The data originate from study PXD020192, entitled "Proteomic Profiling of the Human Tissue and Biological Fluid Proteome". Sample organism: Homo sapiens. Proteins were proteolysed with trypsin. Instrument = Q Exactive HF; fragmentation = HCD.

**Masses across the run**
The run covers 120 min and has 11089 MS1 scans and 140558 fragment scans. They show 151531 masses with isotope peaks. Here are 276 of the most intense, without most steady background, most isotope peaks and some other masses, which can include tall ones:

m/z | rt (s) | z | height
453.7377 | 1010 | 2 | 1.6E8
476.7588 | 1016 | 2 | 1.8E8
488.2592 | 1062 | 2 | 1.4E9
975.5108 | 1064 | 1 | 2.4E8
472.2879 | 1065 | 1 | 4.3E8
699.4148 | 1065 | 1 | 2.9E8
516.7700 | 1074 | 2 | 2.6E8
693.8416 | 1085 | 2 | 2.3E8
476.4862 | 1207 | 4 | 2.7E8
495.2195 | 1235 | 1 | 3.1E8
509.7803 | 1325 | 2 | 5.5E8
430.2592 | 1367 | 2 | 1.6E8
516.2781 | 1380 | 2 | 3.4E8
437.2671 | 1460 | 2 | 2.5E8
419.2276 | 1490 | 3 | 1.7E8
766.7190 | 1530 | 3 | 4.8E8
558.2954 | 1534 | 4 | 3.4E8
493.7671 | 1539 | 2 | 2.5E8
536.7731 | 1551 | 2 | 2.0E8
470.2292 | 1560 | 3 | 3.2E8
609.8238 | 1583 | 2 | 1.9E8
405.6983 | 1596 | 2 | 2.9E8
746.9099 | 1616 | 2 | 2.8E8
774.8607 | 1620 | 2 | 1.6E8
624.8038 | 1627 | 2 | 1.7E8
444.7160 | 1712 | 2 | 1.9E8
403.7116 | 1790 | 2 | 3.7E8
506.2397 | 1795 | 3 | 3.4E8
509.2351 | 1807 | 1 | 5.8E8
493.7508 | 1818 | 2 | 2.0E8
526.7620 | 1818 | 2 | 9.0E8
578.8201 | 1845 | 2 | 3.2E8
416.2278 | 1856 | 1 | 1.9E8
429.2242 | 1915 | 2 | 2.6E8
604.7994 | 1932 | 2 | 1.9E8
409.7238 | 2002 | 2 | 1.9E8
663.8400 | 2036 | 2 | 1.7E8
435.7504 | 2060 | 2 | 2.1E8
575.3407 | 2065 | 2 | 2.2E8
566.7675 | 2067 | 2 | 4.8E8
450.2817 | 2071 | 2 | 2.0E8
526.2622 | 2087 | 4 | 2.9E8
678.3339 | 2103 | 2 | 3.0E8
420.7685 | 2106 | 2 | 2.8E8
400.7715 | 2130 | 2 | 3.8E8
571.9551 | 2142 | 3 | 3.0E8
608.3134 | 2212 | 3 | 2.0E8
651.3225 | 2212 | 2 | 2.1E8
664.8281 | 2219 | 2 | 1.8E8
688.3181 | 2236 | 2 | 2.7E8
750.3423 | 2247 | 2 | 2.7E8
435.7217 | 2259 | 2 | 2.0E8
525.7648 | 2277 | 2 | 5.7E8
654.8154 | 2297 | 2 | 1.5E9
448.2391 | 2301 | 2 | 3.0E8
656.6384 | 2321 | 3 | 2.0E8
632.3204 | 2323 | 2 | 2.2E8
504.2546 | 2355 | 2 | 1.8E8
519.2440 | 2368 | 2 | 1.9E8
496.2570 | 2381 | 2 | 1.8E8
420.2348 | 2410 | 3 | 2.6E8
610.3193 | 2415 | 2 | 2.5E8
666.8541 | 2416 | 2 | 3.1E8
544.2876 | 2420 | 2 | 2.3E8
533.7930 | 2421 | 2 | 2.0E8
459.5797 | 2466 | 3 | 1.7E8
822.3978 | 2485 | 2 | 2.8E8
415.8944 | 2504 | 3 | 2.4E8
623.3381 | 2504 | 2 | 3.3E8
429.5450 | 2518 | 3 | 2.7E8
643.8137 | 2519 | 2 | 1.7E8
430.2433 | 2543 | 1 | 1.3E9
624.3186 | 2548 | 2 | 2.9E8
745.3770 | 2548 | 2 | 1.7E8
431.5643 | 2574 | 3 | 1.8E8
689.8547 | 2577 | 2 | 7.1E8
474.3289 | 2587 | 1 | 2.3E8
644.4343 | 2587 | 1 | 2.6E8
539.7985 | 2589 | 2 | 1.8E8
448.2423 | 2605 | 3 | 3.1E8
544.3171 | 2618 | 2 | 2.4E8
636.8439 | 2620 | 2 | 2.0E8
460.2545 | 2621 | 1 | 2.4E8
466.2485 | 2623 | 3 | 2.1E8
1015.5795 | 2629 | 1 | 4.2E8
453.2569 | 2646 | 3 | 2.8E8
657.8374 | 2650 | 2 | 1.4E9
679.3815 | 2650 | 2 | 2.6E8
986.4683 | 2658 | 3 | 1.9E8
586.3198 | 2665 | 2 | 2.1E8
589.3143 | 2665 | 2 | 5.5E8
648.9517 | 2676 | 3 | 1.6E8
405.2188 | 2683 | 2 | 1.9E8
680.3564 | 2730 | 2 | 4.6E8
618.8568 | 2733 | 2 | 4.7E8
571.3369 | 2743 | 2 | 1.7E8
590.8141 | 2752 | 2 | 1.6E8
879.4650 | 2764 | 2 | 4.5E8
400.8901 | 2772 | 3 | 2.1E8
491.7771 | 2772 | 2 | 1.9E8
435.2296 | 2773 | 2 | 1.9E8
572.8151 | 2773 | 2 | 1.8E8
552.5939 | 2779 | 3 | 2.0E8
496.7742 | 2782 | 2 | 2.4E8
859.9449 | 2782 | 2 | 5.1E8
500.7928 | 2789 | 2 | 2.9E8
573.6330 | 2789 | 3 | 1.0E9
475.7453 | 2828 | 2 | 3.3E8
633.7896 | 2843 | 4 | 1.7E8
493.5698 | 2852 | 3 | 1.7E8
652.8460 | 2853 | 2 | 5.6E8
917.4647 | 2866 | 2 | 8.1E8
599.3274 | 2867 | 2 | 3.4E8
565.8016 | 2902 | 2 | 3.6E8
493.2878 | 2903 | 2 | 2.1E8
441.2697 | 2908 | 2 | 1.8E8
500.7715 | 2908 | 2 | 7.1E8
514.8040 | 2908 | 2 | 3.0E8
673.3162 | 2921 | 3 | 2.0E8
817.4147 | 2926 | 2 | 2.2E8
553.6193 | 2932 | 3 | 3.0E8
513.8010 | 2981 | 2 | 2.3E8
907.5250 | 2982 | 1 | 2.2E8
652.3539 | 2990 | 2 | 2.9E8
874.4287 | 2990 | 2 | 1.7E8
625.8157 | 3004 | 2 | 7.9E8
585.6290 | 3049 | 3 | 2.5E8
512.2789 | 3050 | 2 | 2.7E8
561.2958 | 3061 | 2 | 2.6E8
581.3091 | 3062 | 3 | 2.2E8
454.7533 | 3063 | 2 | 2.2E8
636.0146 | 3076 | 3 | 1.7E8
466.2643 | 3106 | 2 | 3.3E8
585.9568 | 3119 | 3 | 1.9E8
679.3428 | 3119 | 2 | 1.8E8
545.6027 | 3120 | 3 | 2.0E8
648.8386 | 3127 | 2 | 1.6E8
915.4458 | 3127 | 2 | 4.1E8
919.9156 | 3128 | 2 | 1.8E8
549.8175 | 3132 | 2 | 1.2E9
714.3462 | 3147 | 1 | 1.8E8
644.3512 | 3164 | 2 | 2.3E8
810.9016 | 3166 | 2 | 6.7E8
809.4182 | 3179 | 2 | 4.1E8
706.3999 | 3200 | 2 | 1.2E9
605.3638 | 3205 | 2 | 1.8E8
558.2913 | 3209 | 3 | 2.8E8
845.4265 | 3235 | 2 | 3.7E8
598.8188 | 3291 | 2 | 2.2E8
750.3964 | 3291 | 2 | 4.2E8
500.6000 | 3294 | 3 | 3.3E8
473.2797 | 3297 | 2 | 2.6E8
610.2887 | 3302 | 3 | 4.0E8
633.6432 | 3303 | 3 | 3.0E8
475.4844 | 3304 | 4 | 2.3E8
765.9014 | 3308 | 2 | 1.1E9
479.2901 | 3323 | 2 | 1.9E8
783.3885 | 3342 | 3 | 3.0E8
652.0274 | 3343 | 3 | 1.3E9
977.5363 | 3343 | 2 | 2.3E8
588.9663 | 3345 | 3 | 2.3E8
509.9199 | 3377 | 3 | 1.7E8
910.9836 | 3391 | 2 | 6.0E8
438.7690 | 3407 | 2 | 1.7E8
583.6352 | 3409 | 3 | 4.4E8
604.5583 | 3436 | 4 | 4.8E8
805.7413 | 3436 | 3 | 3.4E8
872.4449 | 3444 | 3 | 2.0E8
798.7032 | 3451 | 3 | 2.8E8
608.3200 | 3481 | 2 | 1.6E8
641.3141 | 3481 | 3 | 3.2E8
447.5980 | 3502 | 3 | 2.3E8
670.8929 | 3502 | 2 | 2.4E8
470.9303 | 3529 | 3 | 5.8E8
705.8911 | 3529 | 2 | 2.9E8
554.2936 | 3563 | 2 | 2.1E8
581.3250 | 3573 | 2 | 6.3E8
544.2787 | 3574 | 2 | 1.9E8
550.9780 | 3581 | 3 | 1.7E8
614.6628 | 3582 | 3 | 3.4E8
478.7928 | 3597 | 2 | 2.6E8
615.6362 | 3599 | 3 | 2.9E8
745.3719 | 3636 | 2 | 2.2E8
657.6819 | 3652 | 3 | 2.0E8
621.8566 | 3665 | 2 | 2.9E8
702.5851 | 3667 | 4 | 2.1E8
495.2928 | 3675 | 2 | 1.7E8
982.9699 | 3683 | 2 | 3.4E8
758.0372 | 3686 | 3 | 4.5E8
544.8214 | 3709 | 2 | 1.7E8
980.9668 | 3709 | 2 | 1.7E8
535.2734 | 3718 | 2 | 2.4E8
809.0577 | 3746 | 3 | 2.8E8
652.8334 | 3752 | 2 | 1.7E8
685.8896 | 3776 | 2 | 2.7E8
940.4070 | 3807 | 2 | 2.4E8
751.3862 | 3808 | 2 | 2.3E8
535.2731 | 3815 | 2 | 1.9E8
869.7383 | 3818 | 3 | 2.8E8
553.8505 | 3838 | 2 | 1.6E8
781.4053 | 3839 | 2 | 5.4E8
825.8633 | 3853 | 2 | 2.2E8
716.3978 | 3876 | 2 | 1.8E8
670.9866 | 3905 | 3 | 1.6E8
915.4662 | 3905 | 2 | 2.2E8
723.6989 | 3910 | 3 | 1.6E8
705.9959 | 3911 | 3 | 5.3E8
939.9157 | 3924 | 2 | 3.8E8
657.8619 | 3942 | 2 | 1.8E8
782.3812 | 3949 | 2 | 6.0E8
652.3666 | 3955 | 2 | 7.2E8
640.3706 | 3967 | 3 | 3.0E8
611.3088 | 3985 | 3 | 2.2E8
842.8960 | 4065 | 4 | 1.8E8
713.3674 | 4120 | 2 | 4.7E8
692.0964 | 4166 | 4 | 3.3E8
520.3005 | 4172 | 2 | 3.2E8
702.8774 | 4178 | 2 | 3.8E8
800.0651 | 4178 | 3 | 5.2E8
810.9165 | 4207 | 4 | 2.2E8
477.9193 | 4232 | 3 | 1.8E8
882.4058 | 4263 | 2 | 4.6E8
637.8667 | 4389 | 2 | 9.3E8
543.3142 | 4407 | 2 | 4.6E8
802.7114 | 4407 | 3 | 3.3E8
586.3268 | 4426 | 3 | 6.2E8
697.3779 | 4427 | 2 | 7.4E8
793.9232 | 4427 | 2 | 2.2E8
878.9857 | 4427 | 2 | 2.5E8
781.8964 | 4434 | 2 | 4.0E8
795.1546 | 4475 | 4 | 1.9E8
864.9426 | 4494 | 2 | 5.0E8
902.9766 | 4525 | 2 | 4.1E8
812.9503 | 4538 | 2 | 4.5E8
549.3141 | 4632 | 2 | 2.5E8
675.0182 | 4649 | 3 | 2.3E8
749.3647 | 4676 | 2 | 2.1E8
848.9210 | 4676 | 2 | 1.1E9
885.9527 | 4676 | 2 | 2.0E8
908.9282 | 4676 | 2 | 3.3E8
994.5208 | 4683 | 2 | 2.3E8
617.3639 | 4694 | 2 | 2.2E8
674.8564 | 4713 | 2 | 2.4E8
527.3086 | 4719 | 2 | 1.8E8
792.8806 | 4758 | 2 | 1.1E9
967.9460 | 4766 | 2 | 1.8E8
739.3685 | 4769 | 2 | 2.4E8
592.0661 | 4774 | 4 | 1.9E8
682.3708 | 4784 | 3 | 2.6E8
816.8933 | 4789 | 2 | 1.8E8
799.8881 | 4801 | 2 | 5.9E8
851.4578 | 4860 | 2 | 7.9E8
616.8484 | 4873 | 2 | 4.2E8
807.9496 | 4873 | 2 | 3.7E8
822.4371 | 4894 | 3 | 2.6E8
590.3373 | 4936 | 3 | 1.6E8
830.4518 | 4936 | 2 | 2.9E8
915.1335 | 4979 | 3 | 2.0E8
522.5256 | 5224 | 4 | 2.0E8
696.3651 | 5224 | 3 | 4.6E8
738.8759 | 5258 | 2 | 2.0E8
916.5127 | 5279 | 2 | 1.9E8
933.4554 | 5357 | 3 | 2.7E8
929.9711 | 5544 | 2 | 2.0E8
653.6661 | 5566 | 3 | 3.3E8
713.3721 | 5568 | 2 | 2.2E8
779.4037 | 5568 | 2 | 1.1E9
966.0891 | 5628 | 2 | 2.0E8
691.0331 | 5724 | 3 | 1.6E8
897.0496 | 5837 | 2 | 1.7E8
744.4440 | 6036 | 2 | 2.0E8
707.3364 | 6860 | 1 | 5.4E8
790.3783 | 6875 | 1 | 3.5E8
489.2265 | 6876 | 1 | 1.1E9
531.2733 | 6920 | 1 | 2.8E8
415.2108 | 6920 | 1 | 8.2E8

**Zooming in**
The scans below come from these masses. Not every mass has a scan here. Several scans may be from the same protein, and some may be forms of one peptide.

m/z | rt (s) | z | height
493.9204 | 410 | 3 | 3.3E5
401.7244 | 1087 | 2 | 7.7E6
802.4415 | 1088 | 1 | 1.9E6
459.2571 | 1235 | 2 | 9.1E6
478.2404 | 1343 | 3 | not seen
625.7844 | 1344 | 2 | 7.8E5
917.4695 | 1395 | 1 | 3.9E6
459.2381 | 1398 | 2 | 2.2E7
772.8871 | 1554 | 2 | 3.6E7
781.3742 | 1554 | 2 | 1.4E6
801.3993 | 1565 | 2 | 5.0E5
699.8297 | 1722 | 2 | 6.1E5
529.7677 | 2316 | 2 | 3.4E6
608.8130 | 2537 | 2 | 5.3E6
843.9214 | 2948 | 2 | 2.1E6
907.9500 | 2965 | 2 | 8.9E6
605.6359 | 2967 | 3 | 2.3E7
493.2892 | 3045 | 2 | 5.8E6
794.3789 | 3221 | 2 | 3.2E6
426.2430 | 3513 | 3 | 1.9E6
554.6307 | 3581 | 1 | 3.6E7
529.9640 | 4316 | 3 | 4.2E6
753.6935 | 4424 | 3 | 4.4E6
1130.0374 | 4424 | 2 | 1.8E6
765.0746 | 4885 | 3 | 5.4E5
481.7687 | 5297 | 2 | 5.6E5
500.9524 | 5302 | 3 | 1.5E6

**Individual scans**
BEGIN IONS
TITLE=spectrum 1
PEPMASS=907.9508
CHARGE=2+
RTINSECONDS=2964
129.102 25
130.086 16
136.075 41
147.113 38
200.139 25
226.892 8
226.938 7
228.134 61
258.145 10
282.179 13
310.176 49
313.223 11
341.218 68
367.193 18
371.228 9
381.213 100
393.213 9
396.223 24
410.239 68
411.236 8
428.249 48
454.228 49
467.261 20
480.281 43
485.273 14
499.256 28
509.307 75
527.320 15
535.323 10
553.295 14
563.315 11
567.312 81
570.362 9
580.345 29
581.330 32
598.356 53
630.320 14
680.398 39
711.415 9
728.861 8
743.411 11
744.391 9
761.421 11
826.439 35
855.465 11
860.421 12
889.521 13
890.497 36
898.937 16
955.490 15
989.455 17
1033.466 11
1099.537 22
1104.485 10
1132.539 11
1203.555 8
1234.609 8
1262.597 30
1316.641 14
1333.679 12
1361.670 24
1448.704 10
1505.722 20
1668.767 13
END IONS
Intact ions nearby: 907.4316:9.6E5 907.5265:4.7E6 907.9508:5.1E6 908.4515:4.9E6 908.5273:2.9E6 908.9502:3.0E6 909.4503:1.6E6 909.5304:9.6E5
Match: AGRVDLVDESGYVSGYK
Confidence: confident
Protein: Tubulin polymerization-promoting protein (TPPP, O94811)
Ion assignments:
y1-H2O: 129.102
y1-NH3: 130.086
imm Y: 136.075
y1: 147.113
y2: 310.176
y3: 367.193
y4: 454.228
b5: 499.256
y5: 553.295
b7: 711.415
b8: 826.439
y8: 860.421
precursor-H2O++: 898.937
b9: 955.490
y9: 989.455
b11: 1099.537
y10: 1104.485
y11: 1203.555
a12: 1234.609
b12: 1262.597
y12: 1316.641
a13: 1333.679
b13: 1361.670
b14: 1448.704
b15: 1505.722
b16: 1668.767

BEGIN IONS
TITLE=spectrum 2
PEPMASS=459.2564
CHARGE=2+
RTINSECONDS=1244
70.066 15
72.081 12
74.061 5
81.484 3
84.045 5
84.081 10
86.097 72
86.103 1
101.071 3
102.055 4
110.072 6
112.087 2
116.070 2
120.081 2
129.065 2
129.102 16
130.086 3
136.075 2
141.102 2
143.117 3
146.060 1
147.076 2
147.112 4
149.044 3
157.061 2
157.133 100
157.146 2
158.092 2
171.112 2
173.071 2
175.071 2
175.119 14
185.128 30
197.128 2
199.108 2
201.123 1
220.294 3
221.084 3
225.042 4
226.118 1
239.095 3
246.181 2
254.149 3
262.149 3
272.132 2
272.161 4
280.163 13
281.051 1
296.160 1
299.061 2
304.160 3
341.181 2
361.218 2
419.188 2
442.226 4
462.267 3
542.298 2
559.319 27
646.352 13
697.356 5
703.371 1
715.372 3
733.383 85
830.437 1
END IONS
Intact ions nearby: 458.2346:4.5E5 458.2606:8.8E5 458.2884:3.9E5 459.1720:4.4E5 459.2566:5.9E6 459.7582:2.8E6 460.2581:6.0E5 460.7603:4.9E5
Match: AISSPTVSR
Confidence: confident
Protein: Tubulin polymerization-promoting protein (TPPP, O94811)
Ion assignments:
imm P: 70.066
imm V: 72.081
imm T: 74.061
imm L/I: 86.097
imm R-NH3: 112.087
int(SS-CO): 147.076
int(SS-H2O): 157.061
a2: 157.133
y1-NH3: 158.092
int(PT-CO): 171.112
int(SS): 175.071
y1: 175.119
b2: 185.128
int(PT): 199.108
int(IS): 201.123
b3-H2O: 254.149
y2: 262.149
b3: 272.161
y5++: 280.163
b4-H2O: 341.181
y3: 361.218
y4: 462.267
y5-NH3: 542.298
y5: 559.319
y6: 646.352
y7-H2O: 715.372
y7: 733.383

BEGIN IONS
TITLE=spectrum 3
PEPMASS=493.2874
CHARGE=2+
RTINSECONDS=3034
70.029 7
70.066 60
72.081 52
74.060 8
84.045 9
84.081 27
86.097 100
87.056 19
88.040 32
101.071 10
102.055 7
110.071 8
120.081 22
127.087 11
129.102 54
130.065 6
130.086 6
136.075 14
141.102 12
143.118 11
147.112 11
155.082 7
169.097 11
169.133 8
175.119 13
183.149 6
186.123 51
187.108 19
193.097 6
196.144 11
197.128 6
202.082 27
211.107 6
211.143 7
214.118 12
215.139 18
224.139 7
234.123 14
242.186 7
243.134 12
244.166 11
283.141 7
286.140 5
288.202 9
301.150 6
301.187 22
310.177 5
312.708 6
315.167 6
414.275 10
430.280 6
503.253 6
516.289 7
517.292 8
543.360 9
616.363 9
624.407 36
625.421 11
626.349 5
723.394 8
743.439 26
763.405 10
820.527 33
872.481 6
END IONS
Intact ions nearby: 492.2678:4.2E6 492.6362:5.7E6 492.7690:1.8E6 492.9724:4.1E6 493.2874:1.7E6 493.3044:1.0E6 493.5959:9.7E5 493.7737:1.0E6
Match: LEAELAALR
Confidence: leaning
Protein: Alpha-internexin (INA, Q16352), if the peptide is right
Ion assignments:
imm E-H2O: 84.045
imm L/I: 86.097
imm E: 102.055
y1: 175.119
a2: 215.139
b2: 243.134
y2: 288.202
y4: 430.280
y5: 543.360
y7: 743.439
y8: 872.481

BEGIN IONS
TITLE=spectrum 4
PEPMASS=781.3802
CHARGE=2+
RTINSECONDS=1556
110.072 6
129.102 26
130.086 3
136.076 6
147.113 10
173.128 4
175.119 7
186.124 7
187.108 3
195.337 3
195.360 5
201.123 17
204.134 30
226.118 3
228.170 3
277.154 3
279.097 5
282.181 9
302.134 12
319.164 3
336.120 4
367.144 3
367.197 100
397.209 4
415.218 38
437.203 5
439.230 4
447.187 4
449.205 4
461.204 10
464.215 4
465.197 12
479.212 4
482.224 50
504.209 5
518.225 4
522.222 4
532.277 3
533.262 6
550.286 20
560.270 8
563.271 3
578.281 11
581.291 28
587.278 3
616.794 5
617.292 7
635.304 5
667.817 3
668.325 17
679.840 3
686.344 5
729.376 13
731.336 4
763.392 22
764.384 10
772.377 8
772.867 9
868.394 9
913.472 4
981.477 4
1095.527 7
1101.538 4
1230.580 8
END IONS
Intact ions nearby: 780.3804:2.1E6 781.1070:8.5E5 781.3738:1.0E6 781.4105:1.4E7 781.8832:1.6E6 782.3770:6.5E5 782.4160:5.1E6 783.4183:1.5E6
Match: EVTHNIHYETYR
Confidence: fairly confident
Protein: Neuronal-specific septin-3 (SEPTIN3, Q9UH03)
Ion assignments:
imm H: 110.072
imm Y: 136.076
y1: 175.119
a2: 201.123
y3: 439.230
y9++: 616.794
y5: 731.336
precursor-NH3++: 772.867
y6: 868.394
y7: 981.477
y8: 1095.527

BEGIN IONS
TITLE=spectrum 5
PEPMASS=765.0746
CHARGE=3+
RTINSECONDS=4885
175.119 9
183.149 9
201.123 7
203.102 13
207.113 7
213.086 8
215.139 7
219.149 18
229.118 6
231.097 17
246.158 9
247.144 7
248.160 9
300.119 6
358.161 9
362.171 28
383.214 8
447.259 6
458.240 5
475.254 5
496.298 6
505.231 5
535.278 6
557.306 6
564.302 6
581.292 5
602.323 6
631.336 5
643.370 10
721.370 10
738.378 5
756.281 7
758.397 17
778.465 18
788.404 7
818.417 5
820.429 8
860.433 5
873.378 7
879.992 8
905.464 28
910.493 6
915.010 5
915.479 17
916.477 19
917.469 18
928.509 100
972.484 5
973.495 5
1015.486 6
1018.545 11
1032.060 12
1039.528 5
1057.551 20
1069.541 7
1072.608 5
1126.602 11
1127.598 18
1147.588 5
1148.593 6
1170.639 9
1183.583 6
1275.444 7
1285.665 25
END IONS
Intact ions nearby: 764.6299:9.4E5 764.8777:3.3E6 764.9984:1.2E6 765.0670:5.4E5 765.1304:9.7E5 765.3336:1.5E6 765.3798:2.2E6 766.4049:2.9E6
Match: (+57.02)-SISGRYVSIGKFGTC(+57.02)YVLTK
Confidence: doubtful
Protein: Sacsin (SACS, Q9NZJ4), if the peptide is right
Ion assignments:
y2: 248.160
b6: 721.370
b7: 820.429
b16++: 917.469
y18++: 1018.545

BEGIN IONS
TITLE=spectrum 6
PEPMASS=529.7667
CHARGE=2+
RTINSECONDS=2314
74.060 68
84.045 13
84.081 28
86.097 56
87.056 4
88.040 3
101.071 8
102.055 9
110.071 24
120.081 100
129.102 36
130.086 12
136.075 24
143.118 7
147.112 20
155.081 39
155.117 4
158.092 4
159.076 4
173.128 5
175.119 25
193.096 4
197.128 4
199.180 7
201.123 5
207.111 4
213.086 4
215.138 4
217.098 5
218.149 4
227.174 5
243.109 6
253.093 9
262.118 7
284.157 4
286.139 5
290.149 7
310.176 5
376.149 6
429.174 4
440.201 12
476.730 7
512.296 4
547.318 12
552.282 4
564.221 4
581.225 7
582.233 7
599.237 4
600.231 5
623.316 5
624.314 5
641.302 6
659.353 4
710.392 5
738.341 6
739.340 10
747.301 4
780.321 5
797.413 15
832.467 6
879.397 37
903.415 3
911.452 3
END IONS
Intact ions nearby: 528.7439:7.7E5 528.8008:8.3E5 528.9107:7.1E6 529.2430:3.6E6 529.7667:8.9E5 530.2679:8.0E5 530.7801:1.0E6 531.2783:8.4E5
Match: FNSYTLTGR
Confidence: leaning
Protein: ATP synthase F(0) complex subunit k, mitochondrial (ATP5MK, Q96IX5), if the peptide is right
Ion assignments:
imm T: 74.060
imm L/I: 86.097
imm N: 87.056
imm F: 120.081
imm Y: 136.075
y1-NH3: 158.092
y1: 175.119
b2: 262.118
y5: 547.318
y7: 797.413
y8: 911.452

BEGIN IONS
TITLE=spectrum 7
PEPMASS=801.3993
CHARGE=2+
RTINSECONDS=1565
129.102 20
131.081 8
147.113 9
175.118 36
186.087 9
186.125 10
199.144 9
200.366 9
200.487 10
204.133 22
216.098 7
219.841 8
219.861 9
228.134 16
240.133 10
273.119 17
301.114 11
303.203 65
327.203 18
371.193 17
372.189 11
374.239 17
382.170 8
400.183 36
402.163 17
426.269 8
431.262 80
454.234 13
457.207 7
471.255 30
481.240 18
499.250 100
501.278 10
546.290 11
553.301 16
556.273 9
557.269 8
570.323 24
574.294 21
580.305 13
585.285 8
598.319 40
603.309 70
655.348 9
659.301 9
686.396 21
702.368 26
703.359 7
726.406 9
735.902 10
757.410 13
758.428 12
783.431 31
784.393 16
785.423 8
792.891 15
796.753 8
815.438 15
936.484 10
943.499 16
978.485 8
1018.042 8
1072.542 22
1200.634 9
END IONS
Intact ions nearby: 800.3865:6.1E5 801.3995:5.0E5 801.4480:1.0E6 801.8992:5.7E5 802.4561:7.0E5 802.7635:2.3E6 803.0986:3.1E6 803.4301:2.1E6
Match: (+57.02)-TNEKEQLQGLNDR
Confidence: tentative
Competing matches: TNE(+57.02)KEQLQGLNDR - doubtful
Protein: Alpha-internexin (INA, Q16352), if the peptide is right
Ion assignments, assuming the first:
a1: 131.081
y1: 175.118
b2: 273.119
b3: 402.163
y5-NH3: 557.269
y5: 574.294
b5: 659.301
precursor-NH3++: 792.891
y7: 815.438
y8: 943.499
y9: 1072.542
y10: 1200.634

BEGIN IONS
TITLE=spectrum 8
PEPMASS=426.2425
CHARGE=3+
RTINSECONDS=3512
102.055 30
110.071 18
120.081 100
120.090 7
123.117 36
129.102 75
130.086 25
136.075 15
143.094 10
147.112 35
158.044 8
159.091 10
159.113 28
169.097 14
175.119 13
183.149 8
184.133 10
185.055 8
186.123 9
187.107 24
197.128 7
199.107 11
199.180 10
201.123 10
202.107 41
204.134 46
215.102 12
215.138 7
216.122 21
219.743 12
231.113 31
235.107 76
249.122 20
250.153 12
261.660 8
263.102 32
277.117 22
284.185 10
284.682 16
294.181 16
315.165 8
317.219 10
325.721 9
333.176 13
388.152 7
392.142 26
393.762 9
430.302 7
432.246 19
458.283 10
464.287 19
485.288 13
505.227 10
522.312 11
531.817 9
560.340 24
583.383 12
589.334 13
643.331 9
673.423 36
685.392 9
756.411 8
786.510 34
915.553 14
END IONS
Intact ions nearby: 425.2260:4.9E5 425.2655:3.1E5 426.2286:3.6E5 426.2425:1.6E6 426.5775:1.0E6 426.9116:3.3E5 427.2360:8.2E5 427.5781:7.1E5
Match: VDFELIKVEGK
Confidence: confident
Protein: T-complex protein 1 subunit epsilon (CCT5, P48643)
Ion assignments:
imm E: 102.055
imm F: 120.081
y1-H2O: 129.102
y1-NH3: 130.086
y1: 147.112
y2-H2O: 186.123
a2: 187.107
y2: 204.134
b2: 215.102
y3-H2O: 315.165
y3: 333.176
int(DFE): 392.142
y7++: 393.762
y4: 432.246
y8++: 458.283
int(DFEL): 505.227
y9++: 531.817
y5: 560.340
y10++: 589.334
y6: 673.423
y7: 786.510
y8: 915.553

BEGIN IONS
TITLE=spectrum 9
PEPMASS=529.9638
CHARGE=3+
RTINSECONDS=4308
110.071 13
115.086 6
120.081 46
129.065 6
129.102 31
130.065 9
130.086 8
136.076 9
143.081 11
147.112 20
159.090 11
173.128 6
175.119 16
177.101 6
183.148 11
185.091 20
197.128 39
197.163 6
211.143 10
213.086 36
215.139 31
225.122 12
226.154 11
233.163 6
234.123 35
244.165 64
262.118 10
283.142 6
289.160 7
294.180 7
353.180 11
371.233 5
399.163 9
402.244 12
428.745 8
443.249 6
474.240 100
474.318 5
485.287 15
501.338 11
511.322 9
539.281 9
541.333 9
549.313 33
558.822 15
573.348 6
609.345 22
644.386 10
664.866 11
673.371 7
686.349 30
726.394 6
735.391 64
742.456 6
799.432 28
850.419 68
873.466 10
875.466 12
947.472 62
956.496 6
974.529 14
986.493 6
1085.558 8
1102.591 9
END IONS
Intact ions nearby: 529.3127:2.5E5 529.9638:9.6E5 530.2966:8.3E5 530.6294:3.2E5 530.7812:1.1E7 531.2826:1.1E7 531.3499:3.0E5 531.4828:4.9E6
Match: ELQTFIDRLEVPK
Confidence: confident
Protein: Microtubule cross-linking factor 3 (MTCL3, Q5TF21)
Ion assignments:
imm F: 120.081
y1-H2O: 129.102
y1-NH3: 130.086
y1: 147.112
a2: 215.139
b2-H2O: 225.122
y2-H2O: 226.154
y2: 244.165
b3-H2O: 353.180
y6++: 371.233
y7++: 428.745
y8++: 485.287
y9++: 558.822
y10++: 609.345
y11-NH3++: 664.866
y11++: 673.371
b8-NH3: 986.493
Another precursor seems to contribute: IPDWFLNR (2+), giving y1 175.119, b2 211.143, y2 289.160, y3 402.244, y4 549.313, y5 735.391, y6 850.419, y7 947.472

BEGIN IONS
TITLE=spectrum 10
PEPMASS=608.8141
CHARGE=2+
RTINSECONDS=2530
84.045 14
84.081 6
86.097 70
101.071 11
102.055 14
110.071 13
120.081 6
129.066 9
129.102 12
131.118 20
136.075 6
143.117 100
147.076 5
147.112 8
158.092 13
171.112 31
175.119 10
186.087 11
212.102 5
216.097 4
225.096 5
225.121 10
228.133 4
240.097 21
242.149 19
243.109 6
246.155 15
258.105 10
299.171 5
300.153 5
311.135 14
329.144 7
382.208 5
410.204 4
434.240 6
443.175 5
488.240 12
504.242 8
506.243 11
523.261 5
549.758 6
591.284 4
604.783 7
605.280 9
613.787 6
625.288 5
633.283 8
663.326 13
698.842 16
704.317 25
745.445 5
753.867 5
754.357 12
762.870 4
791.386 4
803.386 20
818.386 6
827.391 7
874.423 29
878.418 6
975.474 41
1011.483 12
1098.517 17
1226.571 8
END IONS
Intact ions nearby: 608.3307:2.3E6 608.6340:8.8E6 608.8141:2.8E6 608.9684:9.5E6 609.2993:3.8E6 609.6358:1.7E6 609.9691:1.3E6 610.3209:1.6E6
Match: LQPSEEVTWK
Confidence: confident
Protein: NADH dehydrogenase [ubiquinone] 1 beta subcomplex subunit 1 (NDUFB1, O75438)
Ion assignments:
imm E-H2O: 84.045
imm K-NH3: 84.081
imm L/I: 86.097
imm Q: 101.071
imm E: 102.055
y1-H2O: 129.102
y1: 147.112
b2-NH3: 225.121
b2: 242.149
y3: 434.240
int(PSEE): 443.175
y8++: 488.240
y6: 791.386
y7: 878.418
y8: 975.474

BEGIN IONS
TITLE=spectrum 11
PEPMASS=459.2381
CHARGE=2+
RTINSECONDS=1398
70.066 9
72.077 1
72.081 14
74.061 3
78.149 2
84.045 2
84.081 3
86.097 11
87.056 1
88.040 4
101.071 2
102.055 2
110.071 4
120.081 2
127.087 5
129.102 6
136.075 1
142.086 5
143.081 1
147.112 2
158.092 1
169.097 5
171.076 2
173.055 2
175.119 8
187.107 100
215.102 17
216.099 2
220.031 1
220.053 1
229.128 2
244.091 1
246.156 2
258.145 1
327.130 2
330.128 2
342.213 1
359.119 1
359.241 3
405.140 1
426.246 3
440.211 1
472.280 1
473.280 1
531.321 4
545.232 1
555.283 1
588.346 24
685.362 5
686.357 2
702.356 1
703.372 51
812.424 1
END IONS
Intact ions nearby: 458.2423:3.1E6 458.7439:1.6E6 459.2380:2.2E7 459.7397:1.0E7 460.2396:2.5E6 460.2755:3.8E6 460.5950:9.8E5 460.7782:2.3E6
Match: DVDGATLAR
Confidence: confident
Protein: Alpha-internexin (INA, Q16352)
Ion assignments:
imm V: 72.081
imm T: 74.061
imm L/I: 86.097
a1: 88.040
y1-NH3: 158.092
int(DG): 173.055
y1: 175.119
a2: 187.107
b2: 215.102
y2-NH3: 229.128
int(DGA): 244.091
y2: 246.156
b3: 330.128
y3-NH3: 342.213
y3: 359.241
y5: 531.321
y6: 588.346
y7-H2O: 685.362
y7: 703.372

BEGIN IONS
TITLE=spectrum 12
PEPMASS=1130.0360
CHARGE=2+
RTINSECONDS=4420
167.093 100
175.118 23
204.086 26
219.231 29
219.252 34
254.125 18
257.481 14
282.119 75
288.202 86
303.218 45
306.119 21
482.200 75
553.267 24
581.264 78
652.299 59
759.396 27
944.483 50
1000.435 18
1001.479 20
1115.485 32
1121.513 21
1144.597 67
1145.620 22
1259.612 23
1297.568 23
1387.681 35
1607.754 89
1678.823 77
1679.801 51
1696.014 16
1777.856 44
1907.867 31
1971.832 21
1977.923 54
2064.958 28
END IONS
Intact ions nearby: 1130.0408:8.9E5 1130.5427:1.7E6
Match: H(+57.02)SAEVAGYQDSIGQLENDLR
Confidence: leaning
Competing matches: (+57.02)-HSAEVAGYQDSIGQLENDLR - doubtful
Protein: Alpha-internexin (INA, Q16352)
Ion assignments, assuming the first:
a1: 167.093
y1: 175.118
a2: 254.125
b2: 282.119
y2: 288.202
b4: 482.200
a5: 553.267
b5: 581.264
b6: 652.299
y6: 759.396
y8: 944.483
b9: 1000.435
b10: 1115.485
precursor-NH3++: 1121.513
y10: 1144.597
y11: 1259.612
b12-H2O: 1297.568
y12: 1387.681
y14: 1607.754
y15: 1678.823
y16: 1777.856
b18: 1971.832
y18: 1977.923
y19: 2064.958

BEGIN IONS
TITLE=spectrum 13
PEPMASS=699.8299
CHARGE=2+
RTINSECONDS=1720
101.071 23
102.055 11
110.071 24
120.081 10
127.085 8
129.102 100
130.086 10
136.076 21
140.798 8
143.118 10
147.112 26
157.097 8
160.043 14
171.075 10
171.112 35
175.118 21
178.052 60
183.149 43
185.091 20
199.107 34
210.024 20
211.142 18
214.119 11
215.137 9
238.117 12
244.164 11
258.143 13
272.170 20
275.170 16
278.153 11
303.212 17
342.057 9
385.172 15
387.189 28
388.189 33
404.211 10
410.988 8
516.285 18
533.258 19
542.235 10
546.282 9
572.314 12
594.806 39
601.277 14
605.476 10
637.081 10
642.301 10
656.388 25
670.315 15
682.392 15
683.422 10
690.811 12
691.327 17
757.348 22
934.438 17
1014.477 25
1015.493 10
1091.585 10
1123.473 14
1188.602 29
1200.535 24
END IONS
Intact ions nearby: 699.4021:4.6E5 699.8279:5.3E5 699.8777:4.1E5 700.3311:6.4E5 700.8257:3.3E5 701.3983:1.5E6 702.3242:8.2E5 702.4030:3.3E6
Match: PTGEGSISHEEQK
Confidence: confident
Protein: MICOS complex subunit MIC25 (CHCHD6, Q9BRQ6)
Ion assignments:
imm Q: 101.071
imm E: 102.055
imm H: 110.071
y1-H2O: 129.102
y1-NH3: 130.086
y1: 147.112
a2: 171.112
b2: 199.107
b3-H2O: 238.117
y2-NH3: 258.143
y2: 275.170
b4: 385.172
y3-NH3: 387.189
y3: 404.211
y4: 533.258
b7: 642.301
y5: 670.315
precursor-H2O++: 690.811
precursor-NH3++: 691.327
y6: 757.348
y9: 1014.477
y11: 1200.535

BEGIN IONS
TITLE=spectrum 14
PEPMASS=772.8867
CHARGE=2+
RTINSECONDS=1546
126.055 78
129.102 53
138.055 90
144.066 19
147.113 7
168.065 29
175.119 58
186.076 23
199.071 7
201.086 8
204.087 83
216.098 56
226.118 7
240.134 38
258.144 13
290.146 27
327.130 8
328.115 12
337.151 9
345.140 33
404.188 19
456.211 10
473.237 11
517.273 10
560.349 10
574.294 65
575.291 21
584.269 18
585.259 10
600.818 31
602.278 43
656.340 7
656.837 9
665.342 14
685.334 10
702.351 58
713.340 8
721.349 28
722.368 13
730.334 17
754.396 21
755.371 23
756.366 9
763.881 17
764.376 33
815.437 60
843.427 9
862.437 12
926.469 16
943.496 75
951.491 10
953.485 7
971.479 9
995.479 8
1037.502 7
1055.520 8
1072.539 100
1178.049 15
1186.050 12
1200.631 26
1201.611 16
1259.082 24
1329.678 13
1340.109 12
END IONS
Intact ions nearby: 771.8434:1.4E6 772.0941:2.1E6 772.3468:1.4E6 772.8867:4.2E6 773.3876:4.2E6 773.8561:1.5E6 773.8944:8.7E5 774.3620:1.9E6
Match: TNEKEQLQGLNDR
Confidence: confident
Protein: Alpha-internexin (INA, Q16352)
Ion assignments:
y1: 175.119
b2-NH3: 199.071
b2: 216.098
int(EK-H2O): 240.134
int(EK): 258.144
y2: 290.146
b3-H2O: 327.130
b3-NH3: 328.115
b3: 345.140
y3: 404.188
b4-NH3: 456.211
b4: 473.237
y4: 517.273
y5: 574.294
b5-H2O: 584.269
y10++: 600.818
b5: 602.278
y11-H2O++: 656.340
y11-H2O++ isotope: 656.837
y11++: 665.342
y6: 702.351
y12++: 722.368
b6: 730.334
precursor-H2O++: 763.881
precursor-NH3++: 764.376
y7: 815.437
b7: 843.427
y8-NH3: 926.469
y8: 943.496
b8: 971.479
y9-NH3: 1055.520
y9: 1072.539
y10: 1200.631
y11: 1329.678

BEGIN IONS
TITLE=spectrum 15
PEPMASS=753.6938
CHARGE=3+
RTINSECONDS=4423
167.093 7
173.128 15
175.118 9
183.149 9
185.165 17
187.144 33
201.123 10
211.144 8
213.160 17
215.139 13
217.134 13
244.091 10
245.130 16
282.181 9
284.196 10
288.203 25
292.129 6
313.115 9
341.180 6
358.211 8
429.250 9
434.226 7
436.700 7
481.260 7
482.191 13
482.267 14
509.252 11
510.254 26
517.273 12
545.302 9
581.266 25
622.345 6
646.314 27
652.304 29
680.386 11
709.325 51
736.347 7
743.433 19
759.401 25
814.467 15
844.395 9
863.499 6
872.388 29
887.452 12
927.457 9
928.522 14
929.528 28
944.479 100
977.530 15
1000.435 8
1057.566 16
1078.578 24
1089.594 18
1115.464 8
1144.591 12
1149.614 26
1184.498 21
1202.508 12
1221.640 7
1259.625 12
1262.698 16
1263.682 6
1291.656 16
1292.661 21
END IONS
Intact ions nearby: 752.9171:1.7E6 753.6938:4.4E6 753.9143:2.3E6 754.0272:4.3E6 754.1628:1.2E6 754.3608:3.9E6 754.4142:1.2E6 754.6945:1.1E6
Match: (+57.02)-HSAEVAGYQDSIGQLENDLR
Confidence: tentative
Competing matches: H(+57.02)SAEVAGYQDSIGQLENDLR - doubtful
Protein: Alpha-internexin (INA, Q16352), if the peptide is right
Ion assignments, assuming the first:
a1: 167.093
int(SI-CO): 173.128
y1: 175.118
int(SI): 201.123
int(QD): 244.091
y2: 288.203
int(YQ): 292.129
b8++: 436.700
b4: 482.191
y4: 517.273
b5: 581.266
y5: 646.314
b6: 652.304
b7: 709.325
y6: 759.401
a8: 844.395
b8: 872.388
y7: 887.452
y8-NH3: 927.457
y8: 944.479
b9: 1000.435
y9: 1057.566
b10: 1115.464
y10: 1144.591
b11-H2O: 1184.498
b11: 1202.508
y11: 1259.625

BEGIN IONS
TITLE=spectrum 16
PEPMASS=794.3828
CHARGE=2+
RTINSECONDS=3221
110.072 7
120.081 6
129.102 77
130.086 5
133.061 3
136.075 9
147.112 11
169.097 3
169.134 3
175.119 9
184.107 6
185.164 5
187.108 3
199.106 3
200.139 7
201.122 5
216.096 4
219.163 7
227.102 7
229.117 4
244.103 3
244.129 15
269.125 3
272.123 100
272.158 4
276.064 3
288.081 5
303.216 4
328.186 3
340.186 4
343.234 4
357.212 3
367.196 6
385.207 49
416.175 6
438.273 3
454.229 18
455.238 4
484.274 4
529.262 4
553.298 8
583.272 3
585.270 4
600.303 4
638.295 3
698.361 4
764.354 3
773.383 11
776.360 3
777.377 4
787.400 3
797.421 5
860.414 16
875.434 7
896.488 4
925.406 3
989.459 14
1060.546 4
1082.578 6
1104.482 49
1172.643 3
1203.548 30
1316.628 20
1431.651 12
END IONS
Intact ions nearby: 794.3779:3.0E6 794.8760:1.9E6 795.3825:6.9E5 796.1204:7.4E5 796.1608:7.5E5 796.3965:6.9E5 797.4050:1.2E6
Relative to scan 1, the neutral mass is about 227.14 Da lighter. The peaks in common include that scan's y3, y4, y5, y8, y9, y10, y11 and y12. Moved by the same mass: that scan's b5 to 272.123 (b2 here), b7 to 484.274 (b4 here).
Match: (+57.02)-VDLVDESGYVSGYK
Confidence: fairly confident
Protein: Tubulin polymerization-promoting protein (TPPP, O94811)
Ion assignments:
a1: 129.102
y1-NH3: 130.086
imm Y: 136.075
y1: 147.112
int(VS-H2O): 169.097
int(VS): 187.108
int(DL-CO): 201.122
int(DL): 229.117
a2: 244.129
b2: 272.123
int(DLV): 328.186
a3: 357.212
y3: 367.196
b3: 385.207
y4: 454.229
b4: 484.274
y5: 553.298
y7: 773.383
y8: 860.414
y9: 989.459
y10: 1104.482
y11: 1203.548
y12: 1316.628
y13: 1431.651

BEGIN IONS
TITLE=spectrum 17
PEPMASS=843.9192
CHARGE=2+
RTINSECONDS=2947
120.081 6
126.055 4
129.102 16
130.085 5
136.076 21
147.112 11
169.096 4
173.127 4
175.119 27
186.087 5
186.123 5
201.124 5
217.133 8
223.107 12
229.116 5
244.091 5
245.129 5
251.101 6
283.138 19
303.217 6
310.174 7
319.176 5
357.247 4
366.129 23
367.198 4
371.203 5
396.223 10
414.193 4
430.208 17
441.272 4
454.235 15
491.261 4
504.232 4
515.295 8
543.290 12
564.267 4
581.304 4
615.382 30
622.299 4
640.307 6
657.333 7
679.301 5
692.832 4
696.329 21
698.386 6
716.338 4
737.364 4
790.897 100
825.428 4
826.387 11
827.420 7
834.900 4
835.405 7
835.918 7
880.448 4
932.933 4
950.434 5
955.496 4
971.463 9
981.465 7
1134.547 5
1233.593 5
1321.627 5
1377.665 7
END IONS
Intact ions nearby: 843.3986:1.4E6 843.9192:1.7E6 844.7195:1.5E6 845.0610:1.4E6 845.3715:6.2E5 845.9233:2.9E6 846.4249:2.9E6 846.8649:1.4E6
Against scan 16, this peptide measures about 99.07 Da heavier. The peaks in common include that scan's y1, y3 and y4. Shifted by that mass: that scan's b2 to 371.203 (b3 here).
Match: RVDLVDESGYVSGYK
Confidence: confident
Protein: Tubulin polymerization-promoting protein (TPPP, O94811)
Ion assignments:
y1-H2O: 129.102
y1-NH3: 130.085
imm Y: 136.076
y1: 147.112
y2: 310.174
y3: 367.198
b3: 371.203
y4: 454.235
b6: 698.386
y13++: 716.338
b7: 827.420
precursor-H2O++: 834.900
precursor-NH3++: 835.405
b9: 971.463
b10: 1134.547
b11: 1233.593
b13: 1377.665

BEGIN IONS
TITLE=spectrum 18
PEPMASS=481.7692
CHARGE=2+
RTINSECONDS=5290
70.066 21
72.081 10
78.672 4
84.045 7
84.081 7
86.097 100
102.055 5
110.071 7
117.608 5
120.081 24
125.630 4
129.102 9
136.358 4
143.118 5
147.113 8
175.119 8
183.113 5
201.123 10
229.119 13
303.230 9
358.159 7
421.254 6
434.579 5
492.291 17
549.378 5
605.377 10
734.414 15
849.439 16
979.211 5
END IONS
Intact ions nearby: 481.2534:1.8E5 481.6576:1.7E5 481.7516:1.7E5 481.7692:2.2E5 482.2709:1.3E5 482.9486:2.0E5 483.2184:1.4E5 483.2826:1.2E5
Match: LDELAFVR
Confidence: confident
Protein: Alpha-internexin (INA, Q16352)
Ion assignments:
imm V: 72.081
imm E-H2O: 84.045
imm L/I: 86.097
imm E: 102.055
imm F: 120.081
y1: 175.119
a2: 201.123
b2: 229.119
b3: 358.159
y3: 421.254
y4: 492.291
y5: 605.377
y6: 734.414
y7: 849.439

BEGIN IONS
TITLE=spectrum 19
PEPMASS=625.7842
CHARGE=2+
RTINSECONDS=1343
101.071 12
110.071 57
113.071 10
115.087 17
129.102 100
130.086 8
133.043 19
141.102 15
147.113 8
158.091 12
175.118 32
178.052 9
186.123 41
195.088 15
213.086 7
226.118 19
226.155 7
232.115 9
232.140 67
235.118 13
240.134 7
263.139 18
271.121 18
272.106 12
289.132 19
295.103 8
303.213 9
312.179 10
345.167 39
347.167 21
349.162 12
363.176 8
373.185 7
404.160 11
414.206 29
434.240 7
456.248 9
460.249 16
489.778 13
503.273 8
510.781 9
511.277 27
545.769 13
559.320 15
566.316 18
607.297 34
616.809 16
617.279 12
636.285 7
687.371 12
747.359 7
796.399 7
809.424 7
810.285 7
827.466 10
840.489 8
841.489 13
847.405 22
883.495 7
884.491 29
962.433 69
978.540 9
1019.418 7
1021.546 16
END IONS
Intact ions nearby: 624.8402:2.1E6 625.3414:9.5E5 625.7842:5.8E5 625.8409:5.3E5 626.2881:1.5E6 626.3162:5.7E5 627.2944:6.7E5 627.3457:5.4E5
Match: C(+57.02)KDC(+57.02)QVIDGR
Confidence: confident
Protein: Tubulin polymerization-promoting protein (TPPP, O94811)
Ion assignments:
imm Q: 101.071
a1: 133.043
y1-NH3: 158.091
y1: 175.118
y2: 232.140
b2-H2O: 271.121
b2-NH3: 272.106
b2: 289.132
y3: 347.167
b3: 404.160
y4: 460.249
y9++: 545.769
y5: 559.320
y6: 687.371
y7: 847.405
y8: 962.433
b8: 1019.418

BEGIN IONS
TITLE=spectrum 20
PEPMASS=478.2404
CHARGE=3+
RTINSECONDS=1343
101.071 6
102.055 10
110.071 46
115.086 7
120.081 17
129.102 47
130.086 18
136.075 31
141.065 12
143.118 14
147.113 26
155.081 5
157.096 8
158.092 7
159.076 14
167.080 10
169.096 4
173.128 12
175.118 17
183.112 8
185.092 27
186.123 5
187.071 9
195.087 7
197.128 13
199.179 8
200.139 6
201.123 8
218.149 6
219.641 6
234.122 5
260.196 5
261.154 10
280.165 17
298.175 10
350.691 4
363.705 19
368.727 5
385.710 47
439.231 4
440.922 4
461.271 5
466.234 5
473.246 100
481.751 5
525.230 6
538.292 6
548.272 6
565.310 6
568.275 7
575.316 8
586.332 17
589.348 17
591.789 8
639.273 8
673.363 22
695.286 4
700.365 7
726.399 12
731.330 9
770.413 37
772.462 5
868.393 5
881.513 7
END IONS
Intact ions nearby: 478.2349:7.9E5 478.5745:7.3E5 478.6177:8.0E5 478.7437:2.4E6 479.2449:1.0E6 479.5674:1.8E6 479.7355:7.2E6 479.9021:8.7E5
Against scan 4, the neutral mass is about 129.05 Da lighter. The peaks in common include that scan's y1, y3, y5 and y6.
Match: VTHNIHYETYR
Confidence: fairly confident
Protein: Neuronal-specific septin-3 (SEPTIN3, Q9UH03)
Ion assignments:
imm E: 102.055
imm H: 110.071
imm Y: 136.075
y1-NH3: 158.092
a2: 173.128
y1: 175.118
b2-H2O: 183.112
b2: 201.123
y3: 439.231
b9++: 548.272
b5: 565.310
y4: 568.275
y5: 731.330
y6: 868.393

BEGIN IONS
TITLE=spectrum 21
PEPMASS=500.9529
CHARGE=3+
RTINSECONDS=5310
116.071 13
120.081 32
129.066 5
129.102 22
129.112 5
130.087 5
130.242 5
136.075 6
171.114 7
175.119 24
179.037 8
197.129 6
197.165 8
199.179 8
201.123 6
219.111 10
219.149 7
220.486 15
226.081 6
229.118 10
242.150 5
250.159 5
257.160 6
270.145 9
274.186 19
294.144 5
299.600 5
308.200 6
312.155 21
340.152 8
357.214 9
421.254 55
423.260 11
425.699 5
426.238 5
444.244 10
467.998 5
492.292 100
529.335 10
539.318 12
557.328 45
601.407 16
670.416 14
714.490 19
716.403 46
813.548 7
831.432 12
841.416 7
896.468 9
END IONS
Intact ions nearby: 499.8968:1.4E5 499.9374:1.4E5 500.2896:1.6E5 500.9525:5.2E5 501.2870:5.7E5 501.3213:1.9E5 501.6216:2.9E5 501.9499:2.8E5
Compared with scan 18, this peptide measures about 538.31 Da heavier. The peaks in common include scan 18's y1, y3 and y4. Shifted by that mass: scan 18's b3 to 896.468 (b8 here).
Match: KVESLLDE(-18.01)LAFVR
Confidence: leaning
Competing matches: KVESLLD(-18.01)ELAFVR - doubtful
Protein: Alpha-internexin (INA, Q16352)
Ion assignments, assuming the first:
imm F: 120.081
imm R: 129.112
y1: 175.119
int(SL): 201.123
int(AF): 219.111
int(VE): 229.118
y2-NH3: 257.160
y2: 274.186
int(LDE(-18.01)): 340.152
b3: 357.214
y3: 421.254
b4-H2O: 426.238
b4: 444.244
y4: 492.292
a5: 529.335
b5-H2O: 539.318
b5: 557.328
b6: 670.416
y6: 716.403
y7: 831.432
b8: 896.468

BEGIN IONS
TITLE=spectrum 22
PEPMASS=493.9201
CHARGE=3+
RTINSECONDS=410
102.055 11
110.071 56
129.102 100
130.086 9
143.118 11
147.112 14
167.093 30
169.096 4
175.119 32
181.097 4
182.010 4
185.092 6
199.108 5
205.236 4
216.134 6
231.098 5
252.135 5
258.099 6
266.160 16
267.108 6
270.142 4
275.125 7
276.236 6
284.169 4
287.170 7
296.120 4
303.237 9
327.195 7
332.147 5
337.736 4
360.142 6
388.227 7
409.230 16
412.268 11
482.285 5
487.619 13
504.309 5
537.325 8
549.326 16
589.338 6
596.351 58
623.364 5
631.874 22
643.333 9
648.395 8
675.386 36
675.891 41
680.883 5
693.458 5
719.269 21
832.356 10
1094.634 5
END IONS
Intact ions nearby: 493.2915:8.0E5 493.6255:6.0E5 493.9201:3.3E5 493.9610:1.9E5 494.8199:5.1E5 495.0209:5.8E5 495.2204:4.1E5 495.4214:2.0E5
Match: (+57.02)-HHEEEIVHHKK
Confidence: doubtful
Competing matches: HHEEE(+57.02)IVHHKK - doubtful; H(+57.02)HEEEIVHHKK - doubtful; HHE(+57.02)EEIVHHKK - doubtful
Protein: ATPase inhibitor, mitochondrial (ATP5IF1, Q9UII2), if the peptide is right
Ion assignments, assuming the first:
imm E: 102.055
imm H: 110.071
y1-H2O: 129.102
y1-NH3: 130.086
y1: 147.112
a1: 167.093
b3++: 231.098
b2: 332.147
b5++: 360.142
y3: 412.268
y4: 549.326
y10++: 643.333
y5: 648.395
b5: 719.269
b6: 832.356

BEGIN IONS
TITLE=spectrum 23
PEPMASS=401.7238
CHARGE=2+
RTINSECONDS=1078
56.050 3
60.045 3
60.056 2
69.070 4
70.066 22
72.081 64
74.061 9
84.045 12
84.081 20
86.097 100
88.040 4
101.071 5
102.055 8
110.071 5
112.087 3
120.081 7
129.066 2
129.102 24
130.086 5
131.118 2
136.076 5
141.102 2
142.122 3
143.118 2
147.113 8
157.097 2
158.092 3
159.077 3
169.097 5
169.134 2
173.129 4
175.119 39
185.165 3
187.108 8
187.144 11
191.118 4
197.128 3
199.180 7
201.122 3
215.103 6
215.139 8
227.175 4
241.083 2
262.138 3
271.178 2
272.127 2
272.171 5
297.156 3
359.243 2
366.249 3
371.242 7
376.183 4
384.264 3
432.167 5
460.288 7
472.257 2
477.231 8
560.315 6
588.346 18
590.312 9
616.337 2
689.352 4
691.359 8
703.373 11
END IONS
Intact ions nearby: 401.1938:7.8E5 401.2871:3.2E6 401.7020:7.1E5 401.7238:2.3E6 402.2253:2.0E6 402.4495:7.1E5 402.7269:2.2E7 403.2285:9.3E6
Compared with scan 11, this peptide measures about 115.03 Da lighter. Shared peaks include scan 11's y1, y3, y6 and y7. Shifted by that mass: that scan's b3 to 215.103 (b2 here).
Match: VDGATLAR
Confidence: confident
Protein: Alpha-internexin (INA, Q16352)
Ion assignments:
imm V: 72.081
imm T: 74.061
imm L/I: 86.097
imm D: 88.040
int(GA-CO): 101.071
imm R-NH3: 112.087
int(GA): 129.066
y1-NH3: 158.092
y1: 175.119
a2: 187.108
int(TL-CO): 187.144
int(TL-H2O): 197.128
b2: 215.103
int(TL): 215.139
b3: 272.127
y3: 359.243
y4: 460.288
y6: 588.346
y7: 703.373

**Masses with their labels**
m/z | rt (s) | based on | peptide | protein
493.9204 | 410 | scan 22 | (+57.02)-HHEEEIVHHKK (only a guess) | ATP5IF1, if the peptide is right
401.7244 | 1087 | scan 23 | VDGATLAR | INA
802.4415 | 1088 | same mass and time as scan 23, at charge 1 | VDGATLAR | INA
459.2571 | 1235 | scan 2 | AISSPTVSR | TPPP
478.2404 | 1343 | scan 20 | VTHNIHYETYR | SEPTIN3
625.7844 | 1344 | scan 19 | C(+57.02)KDC(+57.02)QVIDGR | TPPP
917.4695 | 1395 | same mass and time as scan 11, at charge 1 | DVDGATLAR | INA
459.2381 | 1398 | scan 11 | DVDGATLAR | INA
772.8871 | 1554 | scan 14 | TNEKEQLQGLNDR | INA
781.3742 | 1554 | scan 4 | EVTHNIHYETYR | SEPTIN3
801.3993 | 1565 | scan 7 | (+57.02)-TNEKEQLQGLNDR (uncertain) | INA, if the peptide is right
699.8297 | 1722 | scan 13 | PTGEGSISHEEQK | CHCHD6
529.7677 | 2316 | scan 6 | FNSYTLTGR (uncertain) | ATP5MK, if the peptide is right
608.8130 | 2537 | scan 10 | LQPSEEVTWK | NDUFB1
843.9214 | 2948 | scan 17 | RVDLVDESGYVSGYK | TPPP
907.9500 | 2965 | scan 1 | AGRVDLVDESGYVSGYK | TPPP
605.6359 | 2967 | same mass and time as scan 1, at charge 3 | AGRVDLVDESGYVSGYK | TPPP
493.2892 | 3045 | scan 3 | LEAELAALR (uncertain) | INA, if the peptide is right
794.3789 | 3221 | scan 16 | (+57.02)-VDLVDESGYVSGYK | TPPP
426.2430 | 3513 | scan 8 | VDFELIKVEGK | CCT5
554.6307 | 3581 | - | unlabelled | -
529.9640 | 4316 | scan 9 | ELQTFIDRLEVPK | MTCL3
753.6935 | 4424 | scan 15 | (+57.02)-HSAEVAGYQDSIGQLENDLR (only a guess) | INA, if the peptide is right
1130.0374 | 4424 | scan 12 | H(+57.02)SAEVAGYQDSIGQLENDLR (site uncertain) | INA
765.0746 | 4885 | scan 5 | (+57.02)-SISGRYVSIGKFGTC(+57.02)YVLTK (only a guess) | SACS, if the peptide is right
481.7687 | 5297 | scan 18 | LDELAFVR | INA
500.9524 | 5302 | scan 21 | KVESLLDE(-18.01)LAFVR (site uncertain) | INA

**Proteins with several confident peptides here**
- Scans 1, 2, 16, 17 and 19: 5 peptides of Tubulin polymerization-promoting protein (TPPP, O94811). These scans cover residues 80-89, 157-165 and 190-206 of its 219 residues.
- Scans 4 and 20: 2 peptides of Neuronal-specific septin-3 (SEPTIN3, Q9UH03). These scans cover residues 314-325 of its 358 residues.
- Scans 11, 12, 14, 18, 21 and 23: 6 peptides of Alpha-internexin (INA, Q16352). These scans cover residues 92-104, 202-210, 216-228 and 347-366 of its 499 residues. Scans 3, 7 and 15 may belong here too.